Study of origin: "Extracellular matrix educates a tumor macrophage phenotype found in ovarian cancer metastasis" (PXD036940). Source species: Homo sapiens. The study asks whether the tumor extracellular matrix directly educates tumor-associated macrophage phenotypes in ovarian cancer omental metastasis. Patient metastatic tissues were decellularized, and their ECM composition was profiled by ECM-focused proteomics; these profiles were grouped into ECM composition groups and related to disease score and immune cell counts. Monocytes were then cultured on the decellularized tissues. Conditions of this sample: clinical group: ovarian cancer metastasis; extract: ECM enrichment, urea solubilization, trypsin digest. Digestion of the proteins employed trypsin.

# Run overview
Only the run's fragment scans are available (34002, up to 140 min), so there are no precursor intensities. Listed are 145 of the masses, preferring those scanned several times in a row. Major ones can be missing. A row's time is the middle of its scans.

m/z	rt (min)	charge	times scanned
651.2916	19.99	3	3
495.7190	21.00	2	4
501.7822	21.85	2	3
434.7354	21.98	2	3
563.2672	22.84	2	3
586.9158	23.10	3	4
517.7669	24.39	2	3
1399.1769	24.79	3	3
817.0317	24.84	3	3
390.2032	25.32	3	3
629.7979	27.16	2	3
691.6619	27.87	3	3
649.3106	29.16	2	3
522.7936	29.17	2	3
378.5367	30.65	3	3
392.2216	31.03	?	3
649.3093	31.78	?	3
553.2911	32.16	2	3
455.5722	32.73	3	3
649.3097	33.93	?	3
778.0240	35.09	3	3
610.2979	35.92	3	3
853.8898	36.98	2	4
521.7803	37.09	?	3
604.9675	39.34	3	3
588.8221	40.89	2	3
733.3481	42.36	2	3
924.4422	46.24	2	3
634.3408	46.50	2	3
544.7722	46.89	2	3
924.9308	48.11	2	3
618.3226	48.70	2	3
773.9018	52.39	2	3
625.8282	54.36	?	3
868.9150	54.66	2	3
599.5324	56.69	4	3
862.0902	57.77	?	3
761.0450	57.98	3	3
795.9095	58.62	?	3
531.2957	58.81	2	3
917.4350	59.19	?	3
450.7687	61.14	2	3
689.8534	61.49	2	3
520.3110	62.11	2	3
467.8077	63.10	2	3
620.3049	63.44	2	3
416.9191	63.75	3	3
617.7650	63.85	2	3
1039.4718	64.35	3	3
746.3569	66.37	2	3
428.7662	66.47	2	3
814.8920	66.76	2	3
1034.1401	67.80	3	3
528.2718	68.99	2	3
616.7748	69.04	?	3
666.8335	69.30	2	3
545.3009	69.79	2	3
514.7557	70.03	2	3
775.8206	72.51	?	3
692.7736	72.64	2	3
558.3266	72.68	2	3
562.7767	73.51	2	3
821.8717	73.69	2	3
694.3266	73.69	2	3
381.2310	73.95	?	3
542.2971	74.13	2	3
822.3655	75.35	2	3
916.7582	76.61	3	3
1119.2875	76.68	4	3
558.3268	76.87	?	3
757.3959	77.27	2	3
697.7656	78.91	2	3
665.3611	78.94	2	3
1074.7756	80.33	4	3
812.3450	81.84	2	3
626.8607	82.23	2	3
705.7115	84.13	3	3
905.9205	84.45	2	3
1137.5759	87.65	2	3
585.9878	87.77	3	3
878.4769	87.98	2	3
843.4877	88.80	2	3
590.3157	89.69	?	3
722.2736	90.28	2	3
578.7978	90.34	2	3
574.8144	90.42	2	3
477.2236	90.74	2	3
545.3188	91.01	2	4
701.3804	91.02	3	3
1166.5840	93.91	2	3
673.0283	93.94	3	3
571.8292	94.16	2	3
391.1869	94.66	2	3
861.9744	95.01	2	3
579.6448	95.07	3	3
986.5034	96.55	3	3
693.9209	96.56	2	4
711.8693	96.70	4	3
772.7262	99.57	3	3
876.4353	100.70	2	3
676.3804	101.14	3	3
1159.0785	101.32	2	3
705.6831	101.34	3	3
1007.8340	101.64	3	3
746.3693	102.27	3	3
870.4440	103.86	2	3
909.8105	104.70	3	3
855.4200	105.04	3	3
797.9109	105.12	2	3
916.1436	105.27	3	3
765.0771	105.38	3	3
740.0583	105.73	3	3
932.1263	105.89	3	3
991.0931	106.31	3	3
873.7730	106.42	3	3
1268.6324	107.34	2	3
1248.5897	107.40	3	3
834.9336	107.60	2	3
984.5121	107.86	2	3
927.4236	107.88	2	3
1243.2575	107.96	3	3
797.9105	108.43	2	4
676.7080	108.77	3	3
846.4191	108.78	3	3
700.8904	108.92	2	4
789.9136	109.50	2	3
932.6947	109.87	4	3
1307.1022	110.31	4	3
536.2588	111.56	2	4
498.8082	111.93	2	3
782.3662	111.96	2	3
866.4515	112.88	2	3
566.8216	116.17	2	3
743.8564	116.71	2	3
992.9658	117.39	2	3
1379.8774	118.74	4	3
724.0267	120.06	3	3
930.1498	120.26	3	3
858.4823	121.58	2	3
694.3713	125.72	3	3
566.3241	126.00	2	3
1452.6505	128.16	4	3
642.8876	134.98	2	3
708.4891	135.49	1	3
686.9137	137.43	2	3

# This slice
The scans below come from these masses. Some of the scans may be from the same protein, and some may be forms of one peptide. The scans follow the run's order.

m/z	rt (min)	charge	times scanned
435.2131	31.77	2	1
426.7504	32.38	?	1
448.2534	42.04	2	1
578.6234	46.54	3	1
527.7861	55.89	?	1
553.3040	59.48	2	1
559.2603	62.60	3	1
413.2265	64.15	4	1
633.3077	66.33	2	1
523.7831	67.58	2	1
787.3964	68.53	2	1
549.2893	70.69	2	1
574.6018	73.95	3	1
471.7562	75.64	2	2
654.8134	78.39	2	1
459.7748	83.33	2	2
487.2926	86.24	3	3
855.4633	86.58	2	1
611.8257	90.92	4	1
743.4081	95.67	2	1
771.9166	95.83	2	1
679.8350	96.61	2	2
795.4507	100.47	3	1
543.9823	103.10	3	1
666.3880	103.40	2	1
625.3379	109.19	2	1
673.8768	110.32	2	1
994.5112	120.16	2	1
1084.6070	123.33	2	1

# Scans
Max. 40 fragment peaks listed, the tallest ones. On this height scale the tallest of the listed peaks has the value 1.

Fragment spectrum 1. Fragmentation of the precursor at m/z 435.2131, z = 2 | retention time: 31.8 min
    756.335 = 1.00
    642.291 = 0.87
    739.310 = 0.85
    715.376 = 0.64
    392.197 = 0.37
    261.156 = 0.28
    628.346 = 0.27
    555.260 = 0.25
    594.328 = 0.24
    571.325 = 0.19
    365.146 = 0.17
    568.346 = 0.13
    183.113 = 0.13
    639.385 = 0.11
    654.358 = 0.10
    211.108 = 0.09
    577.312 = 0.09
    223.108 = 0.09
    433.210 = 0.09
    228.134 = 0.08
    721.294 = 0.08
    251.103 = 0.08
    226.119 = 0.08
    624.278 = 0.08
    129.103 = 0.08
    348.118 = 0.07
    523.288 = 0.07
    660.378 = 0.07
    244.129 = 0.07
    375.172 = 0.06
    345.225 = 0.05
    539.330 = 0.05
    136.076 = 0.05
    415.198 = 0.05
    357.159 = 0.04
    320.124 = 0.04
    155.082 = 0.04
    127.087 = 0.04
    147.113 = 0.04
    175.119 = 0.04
Annotation: {"147.113": "y1", "261.156": "y2", "392.197": "y3", "555.260": "y4", "642.291": "y5", "756.335": "y6", "228.134": "b2", "129.103": "y1-18", "244.129": "y2-17", "375.172": "y3-17", "624.278": "y5-18", "739.310": "y6-17", "211.108": "b2-17", "223.108": "int. SY-28", "251.103": "int. SY", "365.146": "int. NSY", "136.076": "imm Y"}
Candidates:
#1 LNSYMNK 0.99

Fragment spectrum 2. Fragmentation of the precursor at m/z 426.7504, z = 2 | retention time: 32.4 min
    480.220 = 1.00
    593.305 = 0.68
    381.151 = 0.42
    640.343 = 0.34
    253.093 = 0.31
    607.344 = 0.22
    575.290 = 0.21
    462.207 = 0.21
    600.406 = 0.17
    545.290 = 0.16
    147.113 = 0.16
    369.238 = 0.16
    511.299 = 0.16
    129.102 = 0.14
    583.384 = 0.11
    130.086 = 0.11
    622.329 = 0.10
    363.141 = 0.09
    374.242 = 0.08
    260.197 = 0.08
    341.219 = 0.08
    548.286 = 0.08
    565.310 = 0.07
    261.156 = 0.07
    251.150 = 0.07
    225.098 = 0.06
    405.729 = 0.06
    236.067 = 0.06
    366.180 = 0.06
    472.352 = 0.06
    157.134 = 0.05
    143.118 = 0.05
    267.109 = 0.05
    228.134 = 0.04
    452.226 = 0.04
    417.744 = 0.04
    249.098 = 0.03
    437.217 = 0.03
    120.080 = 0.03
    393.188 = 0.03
Annotation: {"147.113": "y1", "260.197": "y2", "472.352": "y4", "600.406": "y5", "369.238": "y6^2", "253.093": "b2", "381.151": "b3", "480.220": "b4", "593.305": "b5", "129.102": "y1-18", "130.086": "y1-17", "583.384": "y5-17", "363.141": "b3-18", "462.207": "b4-18", "575.290": "b5-18", "225.098": "a2", "452.226": "a4", "565.310": "a5", "417.744": "precursor-18^2", "228.134": "int. QV", "341.219": "int. QVL"}
Candidates:
#1 DHQVLIK 0.99

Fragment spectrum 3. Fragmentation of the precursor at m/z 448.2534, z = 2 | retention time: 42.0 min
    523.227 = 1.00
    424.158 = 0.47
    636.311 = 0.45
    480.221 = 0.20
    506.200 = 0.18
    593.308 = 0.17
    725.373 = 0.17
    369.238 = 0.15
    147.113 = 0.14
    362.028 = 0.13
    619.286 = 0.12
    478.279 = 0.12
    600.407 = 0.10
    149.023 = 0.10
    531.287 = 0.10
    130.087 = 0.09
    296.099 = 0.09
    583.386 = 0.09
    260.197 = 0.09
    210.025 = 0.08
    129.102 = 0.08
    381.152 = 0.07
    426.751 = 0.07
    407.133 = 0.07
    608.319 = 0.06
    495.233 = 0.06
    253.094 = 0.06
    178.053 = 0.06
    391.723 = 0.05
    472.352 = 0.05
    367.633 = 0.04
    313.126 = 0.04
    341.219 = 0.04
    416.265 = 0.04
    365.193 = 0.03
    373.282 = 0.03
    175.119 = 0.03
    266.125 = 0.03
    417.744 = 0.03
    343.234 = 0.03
Compared with scan 2, the neutral mass is about 43.01 Da heavier. The peaks in common include that scan's y1, y2, y4, y5 and y6^2. Moved by the same mass: that scan's b2 to 296.099, b3 to 424.158, b4 to 523.227, b5 to 636.311.
Annotation: {"147.113": "y1", "260.197": "y2", "373.282": "y3", "472.352": "y4", "600.407": "y5", "369.238": "y6^2", "296.099": "b2", "424.158": "b3", "523.227": "b4", "636.311": "b5", "129.102": "y1-18", "130.087": "y1-17", "583.386": "y5-17", "407.133": "b3-17", "506.200": "b4-17", "619.286": "b5-17", "495.233": "a4", "608.319": "a5", "266.125": "int. HQ", "341.219": "int. QVL", "365.193": "int. HQV", "478.279": "int. HQVL"}
Candidates:
#1 [+43.0058]-DHQVLIK 0.90

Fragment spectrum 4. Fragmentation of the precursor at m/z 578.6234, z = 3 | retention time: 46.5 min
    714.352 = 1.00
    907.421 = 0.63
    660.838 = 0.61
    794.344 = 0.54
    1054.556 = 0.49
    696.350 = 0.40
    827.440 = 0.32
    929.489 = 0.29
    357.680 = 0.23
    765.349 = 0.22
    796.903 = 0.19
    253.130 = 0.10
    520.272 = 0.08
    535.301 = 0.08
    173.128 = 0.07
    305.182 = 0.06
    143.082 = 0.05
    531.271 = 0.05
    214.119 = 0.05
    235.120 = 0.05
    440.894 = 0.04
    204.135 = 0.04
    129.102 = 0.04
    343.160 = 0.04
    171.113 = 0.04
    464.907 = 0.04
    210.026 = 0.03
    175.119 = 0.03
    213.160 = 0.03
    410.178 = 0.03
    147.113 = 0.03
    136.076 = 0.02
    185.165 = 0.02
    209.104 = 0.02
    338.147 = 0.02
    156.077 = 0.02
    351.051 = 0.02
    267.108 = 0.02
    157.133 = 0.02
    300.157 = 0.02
Annotation: {"147.113": "y1", "204.135": "y2", "305.182": "y3", "520.272": "y6", "714.352": "y8", "357.680": "y8^2", "827.440": "y9", "1054.556": "y11", "660.838": "y13^2", "696.350": "y14^2", "143.082": "b1", "214.119": "b2", "343.160": "b3", "794.344": "b7", "907.421": "b8", "129.102": "y1-18", "209.104": "int. AH", "267.108": "int. HE", "338.147": "int. EAH"}
Candidates:
#1 [+43.0058]-VAEAHENIIHGSGATGK 0.90

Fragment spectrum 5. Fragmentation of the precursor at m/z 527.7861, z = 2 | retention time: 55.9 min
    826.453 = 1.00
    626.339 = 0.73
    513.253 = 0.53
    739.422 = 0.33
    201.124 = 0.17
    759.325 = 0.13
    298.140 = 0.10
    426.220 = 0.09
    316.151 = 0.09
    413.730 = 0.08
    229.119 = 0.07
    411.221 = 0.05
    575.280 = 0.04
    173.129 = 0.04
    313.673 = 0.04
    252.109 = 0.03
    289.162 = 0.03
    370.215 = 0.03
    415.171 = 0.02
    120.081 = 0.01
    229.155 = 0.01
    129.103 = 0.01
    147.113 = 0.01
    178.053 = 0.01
Annotation: {"289.162": "y3", "426.220": "y4", "513.253": "y5", "626.339": "y6", "313.673": "y6^2", "739.422": "y7", "370.215": "y7^2", "826.453": "y8", "413.730": "y8^2", "229.119": "b2", "316.151": "b3", "298.140": "b3-18", "411.221": "b4-18", "201.124": "a2", "252.109": "int. HGG"}
Candidates:
#1 DLSLLSHGGR 0.99

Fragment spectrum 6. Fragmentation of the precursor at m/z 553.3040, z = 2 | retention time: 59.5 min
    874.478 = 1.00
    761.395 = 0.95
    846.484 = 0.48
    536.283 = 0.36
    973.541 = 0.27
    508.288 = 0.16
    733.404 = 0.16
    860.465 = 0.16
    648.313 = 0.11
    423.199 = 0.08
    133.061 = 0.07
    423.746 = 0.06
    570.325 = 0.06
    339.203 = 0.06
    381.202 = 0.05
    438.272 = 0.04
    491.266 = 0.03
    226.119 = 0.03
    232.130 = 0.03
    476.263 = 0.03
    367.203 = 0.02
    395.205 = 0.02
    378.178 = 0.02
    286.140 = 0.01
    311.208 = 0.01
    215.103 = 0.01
Annotation: {"133.061": "y1", "232.130": "y2", "570.325": "y5", "286.140": "b3", "536.283": "b5", "761.395": "b7", "381.202": "b7^2", "874.478": "b8", "973.541": "b9", "215.103": "y2-17", "508.288": "a5", "733.404": "a7", "846.484": "a8", "226.119": "int. PQ", "339.203": "int. PQI", "423.199": "int. GDLH", "438.272": "int. PQIV", "476.263": "int. LHPQ"}
Candidates:
#1 IGDLHPQIVN 0.95

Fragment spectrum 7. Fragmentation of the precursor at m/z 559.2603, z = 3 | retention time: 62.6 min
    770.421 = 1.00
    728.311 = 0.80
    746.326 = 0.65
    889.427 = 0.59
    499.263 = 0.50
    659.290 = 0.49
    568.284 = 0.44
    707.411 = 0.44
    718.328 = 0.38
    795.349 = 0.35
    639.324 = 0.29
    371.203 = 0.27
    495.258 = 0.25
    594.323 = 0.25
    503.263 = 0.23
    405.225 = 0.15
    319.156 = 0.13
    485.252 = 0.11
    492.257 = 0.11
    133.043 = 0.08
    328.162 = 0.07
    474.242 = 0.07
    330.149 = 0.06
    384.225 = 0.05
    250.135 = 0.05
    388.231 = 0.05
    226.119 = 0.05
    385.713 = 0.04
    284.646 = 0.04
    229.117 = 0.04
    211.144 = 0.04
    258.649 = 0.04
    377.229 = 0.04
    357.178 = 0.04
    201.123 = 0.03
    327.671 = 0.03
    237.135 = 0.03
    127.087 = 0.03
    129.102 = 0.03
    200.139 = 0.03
Annotation: {"503.263": "y4", "770.421": "y7", "385.713": "y7^2", "371.203": "b3", "499.263": "b4", "250.135": "b4^2", "659.290": "b5", "330.149": "b5^2", "746.326": "b6", "485.252": "y4-18", "728.311": "b6-18", "718.328": "a6", "237.135": "int. VH", "405.225": "int. PAVH", "492.257": "int. PAVHS", "639.324": "int. PAVHSF", "133.043": "imm C(cam)"}
Candidates:
#1 RVDQC[+57.0215]SC[+57.0215]PAVHSFI 0.90

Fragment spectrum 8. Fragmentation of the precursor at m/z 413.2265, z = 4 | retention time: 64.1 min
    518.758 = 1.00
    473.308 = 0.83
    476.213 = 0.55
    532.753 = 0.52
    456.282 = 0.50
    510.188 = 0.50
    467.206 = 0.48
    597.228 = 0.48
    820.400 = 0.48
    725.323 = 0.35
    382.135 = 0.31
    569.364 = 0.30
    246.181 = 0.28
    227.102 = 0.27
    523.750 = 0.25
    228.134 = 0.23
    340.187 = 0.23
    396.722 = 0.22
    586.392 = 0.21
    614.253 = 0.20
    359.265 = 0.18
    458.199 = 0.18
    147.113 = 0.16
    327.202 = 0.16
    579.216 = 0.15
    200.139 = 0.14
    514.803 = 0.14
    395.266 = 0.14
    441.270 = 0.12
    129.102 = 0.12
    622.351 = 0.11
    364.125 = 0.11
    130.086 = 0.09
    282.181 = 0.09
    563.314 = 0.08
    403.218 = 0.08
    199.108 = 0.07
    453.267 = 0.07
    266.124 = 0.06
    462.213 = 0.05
Annotation: {"147.113": "y1", "246.181": "y2", "359.265": "y3", "473.308": "y4", "586.392": "y5", "382.135": "b3", "597.228": "b5", "725.323": "b6", "476.213": "b8^2", "532.753": "b9^2", "129.102": "y1-18", "130.086": "y1-17", "456.282": "y4-17", "569.364": "y5-17", "364.125": "b3-18", "579.216": "b5-18", "467.206": "b8-18^2", "523.750": "b9-18^2", "199.108": "int. PE-28", "200.139": "int. LN-28", "227.102": "int. PE", "228.134": "int. LN", "266.124": "int. HQ", "327.202": "int. NLV", "340.187": "int. PEI"}
Candidates:
#1 DEHQSKPEILNLVK 0.99

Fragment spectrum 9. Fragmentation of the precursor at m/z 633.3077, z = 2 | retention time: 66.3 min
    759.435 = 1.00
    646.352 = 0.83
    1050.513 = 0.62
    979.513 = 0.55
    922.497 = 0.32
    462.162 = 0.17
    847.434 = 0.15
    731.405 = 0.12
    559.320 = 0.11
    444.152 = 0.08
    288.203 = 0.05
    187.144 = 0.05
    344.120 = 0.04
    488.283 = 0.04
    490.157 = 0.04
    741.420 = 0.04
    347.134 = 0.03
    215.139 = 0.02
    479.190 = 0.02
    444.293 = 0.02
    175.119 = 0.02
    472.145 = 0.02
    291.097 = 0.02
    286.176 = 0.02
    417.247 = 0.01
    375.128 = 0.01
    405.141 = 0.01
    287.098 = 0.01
Annotation: {"175.119": "y1", "288.203": "y2", "417.247": "y3", "488.283": "y4", "559.320": "y5", "646.352": "y6", "759.435": "y7", "922.497": "y8", "979.513": "y9", "287.098": "b3", "344.120": "b4", "741.420": "y7-18", "490.157": "b5-17"}
Candidates:
#1 DGNGYISAAELR 0.99

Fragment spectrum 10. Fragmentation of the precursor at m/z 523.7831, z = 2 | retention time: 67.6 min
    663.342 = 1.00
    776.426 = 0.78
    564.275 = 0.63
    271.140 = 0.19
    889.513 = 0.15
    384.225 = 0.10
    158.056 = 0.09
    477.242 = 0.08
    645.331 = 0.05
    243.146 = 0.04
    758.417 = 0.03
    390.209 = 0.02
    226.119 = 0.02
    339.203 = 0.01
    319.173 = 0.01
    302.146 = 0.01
Annotation: {"319.173": "y3", "390.209": "y4", "477.242": "y5", "564.275": "y6", "663.342": "y7", "776.426": "y8", "889.513": "y9", "158.056": "b1", "271.140": "b2", "384.225": "b3", "302.146": "y3-17", "645.331": "y7-18", "758.417": "y8-18", "243.146": "a2"}
Candidates:
#1 [+43.0058]-NILVSSAGSR 0.90

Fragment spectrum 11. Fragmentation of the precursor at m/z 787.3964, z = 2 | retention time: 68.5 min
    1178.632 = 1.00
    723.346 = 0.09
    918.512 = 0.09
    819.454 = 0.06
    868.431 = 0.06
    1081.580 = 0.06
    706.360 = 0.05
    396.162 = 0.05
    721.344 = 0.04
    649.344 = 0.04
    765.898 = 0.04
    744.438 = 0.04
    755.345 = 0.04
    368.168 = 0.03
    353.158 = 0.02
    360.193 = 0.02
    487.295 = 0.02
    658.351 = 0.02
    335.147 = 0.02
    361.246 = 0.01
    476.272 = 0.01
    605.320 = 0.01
Annotation: {"361.246": "y3", "476.272": "y4", "605.320": "y5", "706.360": "y6", "819.454": "y7", "918.512": "y8", "1081.580": "y9", "1178.632": "y10", "658.351": "y11^2", "396.162": "b3", "755.345": "b6", "868.431": "b7", "649.344": "y11-18^2", "368.168": "a3", "360.193": "int. PYV"}
Candidates:
#1 [+43.0058]-SQHPYVLTEDTLK 0.85

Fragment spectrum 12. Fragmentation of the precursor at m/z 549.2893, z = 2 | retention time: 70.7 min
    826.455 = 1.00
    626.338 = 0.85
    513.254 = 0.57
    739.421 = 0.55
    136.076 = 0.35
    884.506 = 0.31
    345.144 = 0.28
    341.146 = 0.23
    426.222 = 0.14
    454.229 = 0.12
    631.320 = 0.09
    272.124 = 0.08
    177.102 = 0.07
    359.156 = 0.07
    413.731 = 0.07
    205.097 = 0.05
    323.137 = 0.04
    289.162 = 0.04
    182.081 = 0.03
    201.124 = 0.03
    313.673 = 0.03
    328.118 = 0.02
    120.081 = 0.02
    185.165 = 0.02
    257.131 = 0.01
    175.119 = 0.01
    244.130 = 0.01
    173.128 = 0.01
Against scan 5, this peptide measures about 43.01 Da heavier. Recurring here: that scan's y3, y4, y5, y6, y6^2, y7, y8 and y8^2. Shifted by that mass: scan 5's b2 to 272.124, b3 to 359.156.
Annotation: {"175.119": "y1", "289.162": "y3", "426.222": "y4", "513.254": "y5", "257.131": "y5^2", "626.338": "y6", "313.673": "y6^2", "739.421": "y7", "826.455": "y8", "413.731": "y8^2", "272.124": "b2", "359.156": "b3", "341.146": "b3-18", "454.229": "b4-18", "244.130": "a2", "173.128": "int. LS-28", "201.124": "int. LS"}
Candidates:
#1 [+43.0058]-DLSLLSHGGR 0.80

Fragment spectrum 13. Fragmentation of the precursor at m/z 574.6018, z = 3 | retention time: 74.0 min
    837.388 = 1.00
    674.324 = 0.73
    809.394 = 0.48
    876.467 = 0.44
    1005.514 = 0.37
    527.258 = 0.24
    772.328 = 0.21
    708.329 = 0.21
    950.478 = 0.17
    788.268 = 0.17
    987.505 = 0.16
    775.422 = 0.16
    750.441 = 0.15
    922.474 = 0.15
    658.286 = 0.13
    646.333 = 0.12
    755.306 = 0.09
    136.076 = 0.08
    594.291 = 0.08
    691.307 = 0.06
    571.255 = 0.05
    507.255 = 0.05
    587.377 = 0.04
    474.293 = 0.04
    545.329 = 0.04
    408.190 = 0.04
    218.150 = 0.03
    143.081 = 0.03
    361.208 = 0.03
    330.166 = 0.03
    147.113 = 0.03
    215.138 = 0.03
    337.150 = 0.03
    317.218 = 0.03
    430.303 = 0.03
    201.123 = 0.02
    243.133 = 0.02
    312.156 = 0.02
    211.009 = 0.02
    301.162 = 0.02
Annotation: {"147.113": "y1", "408.190": "y3", "571.255": "y4", "658.286": "y5", "772.328": "y6", "301.162": "b2", "527.258": "b4", "674.324": "b5", "837.388": "b6", "950.478": "b7", "507.255": "y4-64", "594.291": "y5-64", "708.329": "y6-64", "755.306": "y6-17", "646.333": "a5", "809.394": "a6", "922.474": "a7", "136.076": "imm Y"}
Candidates:
#1 [+43.0058]-TRPEFYLNSYM[+15.9949]NK 0.85

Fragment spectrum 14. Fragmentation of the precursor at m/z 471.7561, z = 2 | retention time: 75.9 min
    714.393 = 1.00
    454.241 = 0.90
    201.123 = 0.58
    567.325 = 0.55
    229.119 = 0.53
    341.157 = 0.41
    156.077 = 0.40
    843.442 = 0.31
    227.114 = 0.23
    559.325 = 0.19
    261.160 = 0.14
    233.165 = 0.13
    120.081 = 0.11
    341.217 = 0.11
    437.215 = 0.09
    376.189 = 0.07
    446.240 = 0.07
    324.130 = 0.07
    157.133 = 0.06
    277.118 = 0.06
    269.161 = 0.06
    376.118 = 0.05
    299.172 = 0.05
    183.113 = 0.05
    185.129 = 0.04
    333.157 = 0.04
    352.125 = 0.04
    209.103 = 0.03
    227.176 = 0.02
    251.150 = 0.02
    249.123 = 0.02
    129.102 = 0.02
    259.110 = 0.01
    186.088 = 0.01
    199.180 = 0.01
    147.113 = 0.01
Annotation: {"156.077": "y1", "227.114": "y2", "341.157": "y3", "454.241": "y4", "567.325": "y5", "714.393": "y6", "843.442": "y7", "229.119": "b2", "376.189": "b3", "209.103": "y2-18", "324.130": "y3-17", "437.215": "y4-17", "201.123": "a2", "186.088": "int. NA", "199.180": "int. LL-28", "227.176": "int. LL", "233.165": "int. FL-28", "249.123": "int. EF-28", "259.110": "int. EF-18", "261.160": "int. FL", "277.118": "int. EF", "299.172": "int. LNA", "341.217": "int. LLN", "120.081": "imm F"}
Candidates:
#1 VEFLLNAH 0.99

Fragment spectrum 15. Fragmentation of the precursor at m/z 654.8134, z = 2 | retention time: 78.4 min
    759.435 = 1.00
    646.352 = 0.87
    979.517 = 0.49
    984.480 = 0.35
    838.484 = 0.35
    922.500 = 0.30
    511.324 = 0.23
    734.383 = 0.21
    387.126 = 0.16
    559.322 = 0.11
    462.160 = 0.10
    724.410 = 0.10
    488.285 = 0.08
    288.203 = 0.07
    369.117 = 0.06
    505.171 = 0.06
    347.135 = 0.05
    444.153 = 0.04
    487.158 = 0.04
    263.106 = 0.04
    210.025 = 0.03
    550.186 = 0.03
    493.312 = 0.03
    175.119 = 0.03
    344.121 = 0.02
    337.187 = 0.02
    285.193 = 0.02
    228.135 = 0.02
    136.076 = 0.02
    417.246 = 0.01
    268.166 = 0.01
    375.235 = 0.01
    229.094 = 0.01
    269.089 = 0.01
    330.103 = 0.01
Compared with scan 9, the neutral mass is about 43.01 Da heavier. The peaks in common include that scan's y2, y3, y4, y5, y6, y7, y8 and y9. Shifted by that mass: that scan's b3 to 330.103, b4 to 387.126.
Annotation: {"175.119": "y1", "288.203": "y2", "417.246": "y3", "488.285": "y4", "559.322": "y5", "646.352": "y6", "759.435": "y7", "922.500": "y8", "979.517": "y9", "330.103": "b3", "387.126": "b4", "550.186": "b5", "369.117": "b4-18", "229.094": "int. GNG", "136.076": "imm Y"}
Candidates:
#1 [+43.0058]-DGNGYISAAELR 0.75

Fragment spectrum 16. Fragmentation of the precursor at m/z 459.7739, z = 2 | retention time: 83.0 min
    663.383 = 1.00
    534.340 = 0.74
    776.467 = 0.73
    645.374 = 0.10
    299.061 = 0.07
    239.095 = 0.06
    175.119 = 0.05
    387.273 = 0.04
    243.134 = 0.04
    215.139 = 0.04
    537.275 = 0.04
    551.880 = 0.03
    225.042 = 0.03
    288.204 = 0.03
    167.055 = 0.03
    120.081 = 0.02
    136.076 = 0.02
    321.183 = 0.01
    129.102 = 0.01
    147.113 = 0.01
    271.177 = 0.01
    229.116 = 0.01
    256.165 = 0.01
Annotation: {"175.119": "y1", "288.204": "y2", "387.273": "y3", "534.340": "y4", "663.383": "y5", "776.467": "y6", "256.165": "b3", "271.177": "y2-17", "645.374": "y5-18", "215.139": "int. LE-28", "243.134": "int. LE", "120.081": "imm F"}
Candidates:
#1 AALEFVLR 0.99

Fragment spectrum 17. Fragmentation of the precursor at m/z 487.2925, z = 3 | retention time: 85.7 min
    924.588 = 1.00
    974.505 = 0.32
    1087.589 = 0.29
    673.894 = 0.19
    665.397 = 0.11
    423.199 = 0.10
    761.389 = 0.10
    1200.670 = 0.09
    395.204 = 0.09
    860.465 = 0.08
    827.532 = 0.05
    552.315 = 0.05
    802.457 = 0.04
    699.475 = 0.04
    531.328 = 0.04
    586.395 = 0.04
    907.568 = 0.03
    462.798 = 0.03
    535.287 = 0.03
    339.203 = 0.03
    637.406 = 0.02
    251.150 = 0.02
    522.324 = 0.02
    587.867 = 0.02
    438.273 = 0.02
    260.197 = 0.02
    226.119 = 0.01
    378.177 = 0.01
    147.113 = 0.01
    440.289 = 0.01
Relative to scan 6, the neutral mass is about 354.26 Da heavier. Recurring here: scan 6's b7. Moved by the same mass: that scan's y2 to 586.395 (y5 here), y5 to 924.588 (y8 here).
Annotation: {"147.113": "y1", "260.197": "y2", "586.395": "y5", "699.475": "y6", "827.532": "y7", "924.588": "y8", "462.798": "y8^2", "531.328": "y9^2", "587.867": "y10^2", "673.894": "y12^2", "761.389": "b7", "1087.589": "b10", "1200.670": "b11", "907.568": "y8-17", "535.287": "b10-18^2", "226.119": "int. PQ", "251.150": "int. LH", "339.203": "int. PQI", "423.199": "int. GDLH", "438.273": "int. PQIV", "440.289": "int. IVNL", "552.315": "int. PQIVN", "665.397": "int. PQIVNL"}
Candidates:
#1 IGDLHPQIVNLLK 0.99

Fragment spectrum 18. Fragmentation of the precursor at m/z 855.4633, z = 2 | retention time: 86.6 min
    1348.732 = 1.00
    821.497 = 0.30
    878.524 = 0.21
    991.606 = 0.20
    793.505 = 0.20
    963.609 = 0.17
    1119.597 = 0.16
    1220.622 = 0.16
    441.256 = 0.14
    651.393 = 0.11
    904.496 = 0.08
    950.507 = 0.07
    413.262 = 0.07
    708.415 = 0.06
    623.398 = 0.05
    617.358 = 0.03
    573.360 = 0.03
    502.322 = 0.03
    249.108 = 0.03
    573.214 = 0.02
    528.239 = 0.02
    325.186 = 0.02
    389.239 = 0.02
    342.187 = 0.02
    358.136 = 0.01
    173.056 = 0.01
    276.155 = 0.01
Annotation: {"249.108": "y2", "342.187": "b4", "441.256": "b5", "651.393": "b7", "708.415": "b8", "821.497": "b9", "878.524": "b10", "991.606": "b11", "617.358": "b14^2", "1348.732": "b15", "413.262": "a5", "623.398": "a7", "793.505": "a9", "963.609": "a11", "325.186": "int. GAVP", "358.136": "int. GNAD"}
Candidates:
#1 RGGAVPIGIGIGNADITE 0.99

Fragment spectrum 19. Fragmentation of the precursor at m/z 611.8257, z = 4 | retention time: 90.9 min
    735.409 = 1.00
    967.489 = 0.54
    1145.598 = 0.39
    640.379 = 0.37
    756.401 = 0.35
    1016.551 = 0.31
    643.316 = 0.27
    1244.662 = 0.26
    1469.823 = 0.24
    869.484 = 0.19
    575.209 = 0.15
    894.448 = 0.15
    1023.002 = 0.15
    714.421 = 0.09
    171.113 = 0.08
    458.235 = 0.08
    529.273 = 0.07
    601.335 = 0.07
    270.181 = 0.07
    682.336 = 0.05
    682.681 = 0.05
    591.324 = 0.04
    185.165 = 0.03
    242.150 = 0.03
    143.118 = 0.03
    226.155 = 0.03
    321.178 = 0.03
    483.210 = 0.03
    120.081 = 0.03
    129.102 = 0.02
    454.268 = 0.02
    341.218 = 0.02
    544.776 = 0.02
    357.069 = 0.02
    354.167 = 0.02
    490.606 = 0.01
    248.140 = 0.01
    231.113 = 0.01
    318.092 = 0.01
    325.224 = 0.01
Annotation: {"321.178": "y3", "458.235": "y4", "529.273": "y5", "643.316": "y6", "756.401": "y7", "869.484": "y8", "1016.551": "y9", "1145.598": "y10", "1244.662": "y11", "1469.823": "y13", "735.409": "y13^2", "490.606": "y13^3", "967.489": "y17^2", "171.113": "b2", "270.181": "b3", "129.102": "y1-18", "1023.002": "y18-17^2", "640.379": "b6-18", "143.118": "a2", "226.155": "int. PK", "242.150": "int. IQ", "318.092": "int. SDD", "325.224": "int. PKV", "341.218": "int. VIQ", "454.268": "int. PKVE", "601.335": "int. PKVEF", "714.421": "int. PKVEFL", "120.081": "imm F"}
Candidates:
#1 VAVIQFSDDPKVEFLLNAHSSK 0.99

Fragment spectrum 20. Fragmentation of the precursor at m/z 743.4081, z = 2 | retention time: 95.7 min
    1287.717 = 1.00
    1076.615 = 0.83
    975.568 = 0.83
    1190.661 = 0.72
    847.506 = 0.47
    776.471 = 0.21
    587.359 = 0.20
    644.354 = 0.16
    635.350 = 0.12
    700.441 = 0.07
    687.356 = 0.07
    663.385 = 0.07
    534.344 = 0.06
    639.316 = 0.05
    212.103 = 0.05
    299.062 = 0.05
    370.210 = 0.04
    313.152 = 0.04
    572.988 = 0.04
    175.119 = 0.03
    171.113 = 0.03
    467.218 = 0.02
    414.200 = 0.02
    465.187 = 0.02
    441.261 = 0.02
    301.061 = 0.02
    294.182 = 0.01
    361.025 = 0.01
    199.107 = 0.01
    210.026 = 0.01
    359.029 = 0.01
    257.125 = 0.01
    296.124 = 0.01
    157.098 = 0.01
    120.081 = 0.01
Against scan 16, this peptide measures about 567.27 Da heavier. Shared peaks include scan 16's y1, y4, y5 and y6.
Annotation: {"175.119": "y1", "534.344": "y4", "663.385": "y5", "776.471": "y6", "847.506": "y7", "975.568": "y9", "1076.615": "y10", "1190.661": "y11", "1287.717": "y12", "644.354": "y12^2", "199.107": "b2", "639.316": "b7", "635.350": "y12-18^2", "171.113": "a2", "212.103": "int. PN", "313.152": "int. TPN", "414.200": "int. TPNT", "120.081": "imm F"}
Candidates:
#1 PTPNTGAALEFVLR 0.99

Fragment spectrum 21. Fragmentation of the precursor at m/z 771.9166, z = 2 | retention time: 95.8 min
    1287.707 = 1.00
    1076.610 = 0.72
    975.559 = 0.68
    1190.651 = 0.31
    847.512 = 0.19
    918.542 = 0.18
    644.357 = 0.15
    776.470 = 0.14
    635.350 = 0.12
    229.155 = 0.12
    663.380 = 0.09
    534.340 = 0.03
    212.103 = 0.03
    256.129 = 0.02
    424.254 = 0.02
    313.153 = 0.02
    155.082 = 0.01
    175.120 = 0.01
Compared with scan 20, the neutral mass is about 57.02 Da heavier. Shared peaks include that scan's y5, y6, y7, y9, y10, y11, y12 and y12^2. Shifted by that mass: that scan's b2 to 256.129 (b3 here).
Annotation: {"175.120": "y1", "534.340": "y4", "663.380": "y5", "776.470": "y6", "847.512": "y7", "424.254": "y7^2", "918.542": "y8", "975.559": "y9", "1076.610": "y10", "1190.651": "y11", "1287.707": "y12", "644.357": "y12^2", "155.082": "b2", "256.129": "b3", "635.350": "y12-18^2", "212.103": "int. PN", "313.153": "int. TPN"}
Candidates:
#1 GPTPNTGAALEFVLR 0.99

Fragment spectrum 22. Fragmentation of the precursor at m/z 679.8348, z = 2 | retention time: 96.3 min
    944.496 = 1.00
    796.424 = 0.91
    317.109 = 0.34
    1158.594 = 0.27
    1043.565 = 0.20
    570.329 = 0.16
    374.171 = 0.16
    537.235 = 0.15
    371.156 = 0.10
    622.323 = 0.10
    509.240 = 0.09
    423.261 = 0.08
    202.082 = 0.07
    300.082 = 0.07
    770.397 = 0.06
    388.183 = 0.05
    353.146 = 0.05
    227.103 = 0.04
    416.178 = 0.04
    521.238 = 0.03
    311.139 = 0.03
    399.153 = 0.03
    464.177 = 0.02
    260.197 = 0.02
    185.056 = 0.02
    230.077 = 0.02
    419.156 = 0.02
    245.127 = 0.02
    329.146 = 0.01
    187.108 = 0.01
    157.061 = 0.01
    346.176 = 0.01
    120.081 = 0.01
Annotation: {"260.197": "y2", "423.261": "y3", "570.329": "y4", "796.424": "y6", "202.082": "b2", "317.109": "b3", "416.178": "b4", "185.056": "b2-17", "300.082": "b3-17", "399.153": "b4-17", "388.183": "a4", "227.103": "int. PE", "230.077": "int. ND", "245.127": "int. FP", "311.139": "int. FY", "329.146": "int. NDV", "374.171": "int. FPE", "521.238": "int. FPEF", "537.235": "int. PEFY", "120.081": "imm F"}
Candidates:
#1 SNDVFPEFYLK 0.99

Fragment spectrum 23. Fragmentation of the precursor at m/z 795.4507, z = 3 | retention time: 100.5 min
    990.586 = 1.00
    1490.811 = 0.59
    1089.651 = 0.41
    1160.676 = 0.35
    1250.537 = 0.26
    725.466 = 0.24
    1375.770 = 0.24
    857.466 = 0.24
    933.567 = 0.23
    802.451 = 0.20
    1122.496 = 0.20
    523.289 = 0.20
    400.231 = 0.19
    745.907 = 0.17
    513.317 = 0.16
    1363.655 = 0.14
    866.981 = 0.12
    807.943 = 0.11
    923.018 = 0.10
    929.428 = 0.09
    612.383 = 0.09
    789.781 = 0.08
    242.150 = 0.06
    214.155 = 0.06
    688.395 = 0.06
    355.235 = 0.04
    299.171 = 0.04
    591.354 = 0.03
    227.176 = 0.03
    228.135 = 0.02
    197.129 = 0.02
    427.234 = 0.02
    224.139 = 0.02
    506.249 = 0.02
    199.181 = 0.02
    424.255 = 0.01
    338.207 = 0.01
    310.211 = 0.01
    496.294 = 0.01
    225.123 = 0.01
Annotation: {"400.231": "y4", "513.317": "y5", "612.383": "y6", "725.466": "y7", "933.567": "y9", "990.586": "y10", "1089.651": "y11", "1160.676": "y12", "1375.770": "y14", "688.395": "y14^2", "1490.811": "y15", "745.907": "y15^2", "802.451": "y16^2", "923.018": "y18^2", "242.150": "b2", "355.235": "b3", "496.294": "y5-17", "857.466": "y17-18^2", "224.139": "b2-18", "225.123": "b2-17", "338.207": "b3-17", "523.289": "b5-17", "214.155": "a2", "789.781": "precursor-17^3", "199.181": "int. LI-28", "227.176": "int. LI", "228.135": "int. IN", "299.171": "int. INA", "310.211": "int. VLP"}
Candidates:
#1 QLINALQIN[+0.9840]NTAVGHALVLPAGR 0.95

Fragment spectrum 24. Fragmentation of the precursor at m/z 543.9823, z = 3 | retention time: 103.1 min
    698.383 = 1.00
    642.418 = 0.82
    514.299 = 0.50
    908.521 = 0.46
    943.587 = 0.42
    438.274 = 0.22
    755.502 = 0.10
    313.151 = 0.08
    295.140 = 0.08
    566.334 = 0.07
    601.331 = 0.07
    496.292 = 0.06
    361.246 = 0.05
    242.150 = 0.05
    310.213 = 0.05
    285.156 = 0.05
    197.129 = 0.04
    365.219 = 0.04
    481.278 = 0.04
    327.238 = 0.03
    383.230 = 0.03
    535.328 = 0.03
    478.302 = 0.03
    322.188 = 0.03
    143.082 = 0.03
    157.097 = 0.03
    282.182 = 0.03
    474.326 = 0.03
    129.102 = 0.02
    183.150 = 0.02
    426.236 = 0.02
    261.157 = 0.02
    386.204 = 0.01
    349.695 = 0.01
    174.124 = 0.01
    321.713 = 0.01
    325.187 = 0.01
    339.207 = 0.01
Annotation: {"261.157": "y3", "514.299": "y6", "601.331": "y7", "698.383": "y8", "349.695": "y8^2", "908.521": "y10", "157.097": "b1", "285.156": "b2", "481.278": "b4", "566.334": "y12-18^2", "129.102": "a1", "197.129": "int. PV", "242.150": "int. LQ", "310.213": "int. PVL", "325.187": "int. QPV", "438.274": "int. QPVL", "535.328": "int. PVLQP"}
Candidates:
#1 [+43.0058]-LQPVLQPLPSPGVGGK 0.85

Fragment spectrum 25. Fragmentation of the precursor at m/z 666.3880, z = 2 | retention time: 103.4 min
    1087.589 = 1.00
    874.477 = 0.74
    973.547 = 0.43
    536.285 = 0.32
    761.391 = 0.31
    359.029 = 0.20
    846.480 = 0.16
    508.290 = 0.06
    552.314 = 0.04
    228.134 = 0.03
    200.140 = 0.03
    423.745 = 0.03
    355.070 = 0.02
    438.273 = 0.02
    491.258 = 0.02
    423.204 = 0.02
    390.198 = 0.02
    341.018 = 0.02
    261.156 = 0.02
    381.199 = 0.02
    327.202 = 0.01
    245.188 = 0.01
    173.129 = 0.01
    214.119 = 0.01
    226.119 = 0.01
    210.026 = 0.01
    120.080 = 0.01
Compared with scan 6, the neutral mass is about 226.17 Da heavier. The peaks in common include that scan's b5, b7, b7^2, b8 and b9.
Annotation: {"245.188": "y2", "536.285": "b5", "761.391": "b7", "381.199": "b7^2", "874.477": "b8", "973.547": "b9", "1087.589": "b10", "508.290": "a5", "846.480": "a8", "200.140": "int. NL-28", "214.119": "int. VN", "226.119": "int. PQ", "228.134": "int. NL", "327.202": "int. IVN", "438.273": "int. PQIV", "552.314": "int. PQIVN"}
Candidates:
#1 IGDLHPQIVNLL 0.85

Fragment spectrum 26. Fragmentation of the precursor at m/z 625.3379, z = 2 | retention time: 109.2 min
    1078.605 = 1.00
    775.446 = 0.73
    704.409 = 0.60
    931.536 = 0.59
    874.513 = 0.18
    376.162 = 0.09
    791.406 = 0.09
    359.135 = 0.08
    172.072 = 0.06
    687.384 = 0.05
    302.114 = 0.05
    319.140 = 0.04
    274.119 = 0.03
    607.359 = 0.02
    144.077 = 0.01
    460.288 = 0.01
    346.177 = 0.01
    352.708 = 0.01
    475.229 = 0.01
Annotation: {"460.288": "y4", "607.359": "y5", "704.409": "y6", "352.708": "y6^2", "775.446": "y7", "874.513": "y8", "931.536": "y9", "1078.605": "y10", "172.072": "b1", "319.140": "b2", "376.162": "b3", "475.229": "b4", "687.384": "y6-17", "302.114": "b2-17", "359.135": "b3-17", "144.077": "a1", "346.177": "int. PFT"}
Candidates:
#1 [+43.0058]-QFGVAPFTIAR 0.65

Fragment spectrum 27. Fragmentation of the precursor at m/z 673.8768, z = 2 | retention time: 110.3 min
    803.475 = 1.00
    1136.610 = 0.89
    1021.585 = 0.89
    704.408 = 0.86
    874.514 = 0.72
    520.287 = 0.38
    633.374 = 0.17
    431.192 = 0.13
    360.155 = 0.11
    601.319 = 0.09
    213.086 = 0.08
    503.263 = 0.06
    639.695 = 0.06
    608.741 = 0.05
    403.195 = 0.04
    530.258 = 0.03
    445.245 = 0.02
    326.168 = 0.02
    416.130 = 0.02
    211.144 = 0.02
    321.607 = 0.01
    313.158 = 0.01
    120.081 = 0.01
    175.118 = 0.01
Annotation: {"175.118": "y1", "520.287": "y4", "633.374": "y5", "704.408": "y6", "803.475": "y7", "874.514": "y8", "1021.585": "y9", "1136.610": "y10", "211.144": "b2", "326.168": "b3", "503.263": "y4-17", "213.086": "int. PD", "360.155": "int. PDF", "431.192": "int. PDFA", "530.258": "int. PDFAV", "120.081": "imm F"}
Candidates:
#1 IPDFAVAIPTFR 0.99

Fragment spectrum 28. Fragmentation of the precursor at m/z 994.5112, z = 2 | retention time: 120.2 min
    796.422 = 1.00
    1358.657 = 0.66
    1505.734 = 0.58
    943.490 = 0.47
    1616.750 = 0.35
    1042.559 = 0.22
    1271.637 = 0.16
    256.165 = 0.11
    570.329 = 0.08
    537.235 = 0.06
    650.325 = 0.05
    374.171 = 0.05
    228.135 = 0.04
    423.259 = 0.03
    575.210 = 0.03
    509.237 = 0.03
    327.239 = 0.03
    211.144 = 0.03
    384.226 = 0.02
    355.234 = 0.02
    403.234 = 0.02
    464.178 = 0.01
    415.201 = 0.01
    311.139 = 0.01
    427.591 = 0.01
Against scan 22, this peptide measures about 629.35 Da heavier. Recurring here: that scan's y3, y4 and y6.
Annotation: {"423.259": "y3", "570.329": "y4", "796.422": "y6", "943.490": "y7", "1042.559": "y8", "1271.637": "y10", "1358.657": "y11", "1505.734": "y12", "256.165": "b3", "355.234": "b4", "1616.750": "y13-17", "327.239": "a4", "228.135": "int. VQ", "311.139": "int. FY", "374.171": "int. FPE", "384.226": "int. GVVQ", "464.178": "int. FSND", "537.235": "int. PEFY"}
Candidates:
#1 VGVVQFSNDVFPEFYLK 0.99

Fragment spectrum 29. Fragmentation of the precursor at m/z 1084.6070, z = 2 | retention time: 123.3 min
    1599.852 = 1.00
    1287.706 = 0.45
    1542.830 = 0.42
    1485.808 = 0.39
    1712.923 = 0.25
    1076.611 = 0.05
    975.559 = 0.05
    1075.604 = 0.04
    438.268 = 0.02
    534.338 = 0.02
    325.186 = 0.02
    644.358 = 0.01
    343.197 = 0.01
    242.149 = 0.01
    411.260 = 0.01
Compared with scan 21, this peptide measures about 625.38 Da heavier. Recurring here: scan 21's y4, y9, y10, y12 and y12^2.
Annotation: {"534.338": "y4", "975.559": "y9", "1076.611": "y10", "1287.706": "y12", "644.358": "y12^2", "1485.808": "y14", "1542.830": "y15", "1599.852": "y16", "1712.923": "y17", "242.149": "b2", "343.197": "b3", "325.186": "b3-18", "438.268": "b4-18", "1075.604": "precursor-18^2"}
Candidates:
#1 QLTLLGGPTPNTGAALEFVLR 0.99

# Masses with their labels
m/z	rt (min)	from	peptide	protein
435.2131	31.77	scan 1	LNSYMNK	COL6A3
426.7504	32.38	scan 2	DHQVLIK	CRYZ
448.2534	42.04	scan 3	[+43.0058]-DHQVLIK	CRYZ
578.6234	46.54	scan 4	[+43.0058]-VAEAHENIIHGSGATGK	CRYZ
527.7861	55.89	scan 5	DLSLLSHGGR	CRYZ
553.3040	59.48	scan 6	IGDLHPQIVN	COL6A3
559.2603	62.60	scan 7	RVDQC[+57.0215]SC[+57.0215]PAVHSFI	SBSPON
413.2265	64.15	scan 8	DEHQSKPEILNLVK	COL6A3
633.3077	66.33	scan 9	DGNGYISAAELR	CALM1
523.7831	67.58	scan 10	[+43.0058]-NILVSSAGSR	COL6A3
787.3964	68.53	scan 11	[+43.0058]-SQHPYVLTEDTLK	COL6A3
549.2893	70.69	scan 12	[+43.0058]-DLSLLSHGGR (uncertain)	CRYZ, if the peptide is right
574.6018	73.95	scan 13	[+43.0058]-TRPEFYLNSYM[+15.9949]NK	COL6A3
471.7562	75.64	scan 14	VEFLLNAH	COL6A3
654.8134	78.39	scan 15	[+43.0058]-DGNGYISAAELR (uncertain)	CALM1, if the peptide is right
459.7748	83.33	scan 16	AALEFVLR	COL6A3
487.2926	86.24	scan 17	IGDLHPQIVNLLK	COL6A3
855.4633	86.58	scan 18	RGGAVPIGIGIGNADITE	COL6A3
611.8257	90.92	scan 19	VAVIQFSDDPKVEFLLNAHSSK	COL6A3
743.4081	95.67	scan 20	PTPNTGAALEFVLR	COL6A3
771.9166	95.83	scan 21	GPTPNTGAALEFVLR	COL6A3
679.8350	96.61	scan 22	SNDVFPEFYLK	COL6A3
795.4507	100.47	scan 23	QLINALQIN[+0.9840]NTAVGHALVLPAGR	COL6A3
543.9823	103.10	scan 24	[+43.0058]-LQPVLQPLPSPGVGGK	COL6A3
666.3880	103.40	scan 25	IGDLHPQIVNLL	COL6A3
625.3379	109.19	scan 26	[+43.0058]-QFGVAPFTIAR (uncertain)	COL6A3, if the peptide is right
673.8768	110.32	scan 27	IPDFAVAIPTFR	COL6A3
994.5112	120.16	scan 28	VGVVQFSNDVFPEFYLK	COL6A3
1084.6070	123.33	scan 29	QLTLLGGPTPNTGAALEFVLR	COL6A3

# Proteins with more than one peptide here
- Scans 1, 6, 8, 10, 11, 13, 14, 16, 17, 18, 19, 20, 21, 22, 23, 24, 25, 27, 28 and 29: 20 peptides of Collagen alpha-3(VI) chain (COL6A3, P12111). These scans cover residues 891-904, 1002-1014, 1076-1088, 1097-1127, 1157-1174, 1181-1192, 1216-1231, 1271-1292, 1475-1491, 1919-1931 and 2550-2572 of its 3177 residues. Scan 26 may belong here too.
- Scans 2, 3, 4 and 5: 3 peptides of Quinone oxidoreductase (CRYZ, Q08257). These scans cover residues 35-41, 233-242 and 308-324 of its 329 residues. Scan 12 may belong here too.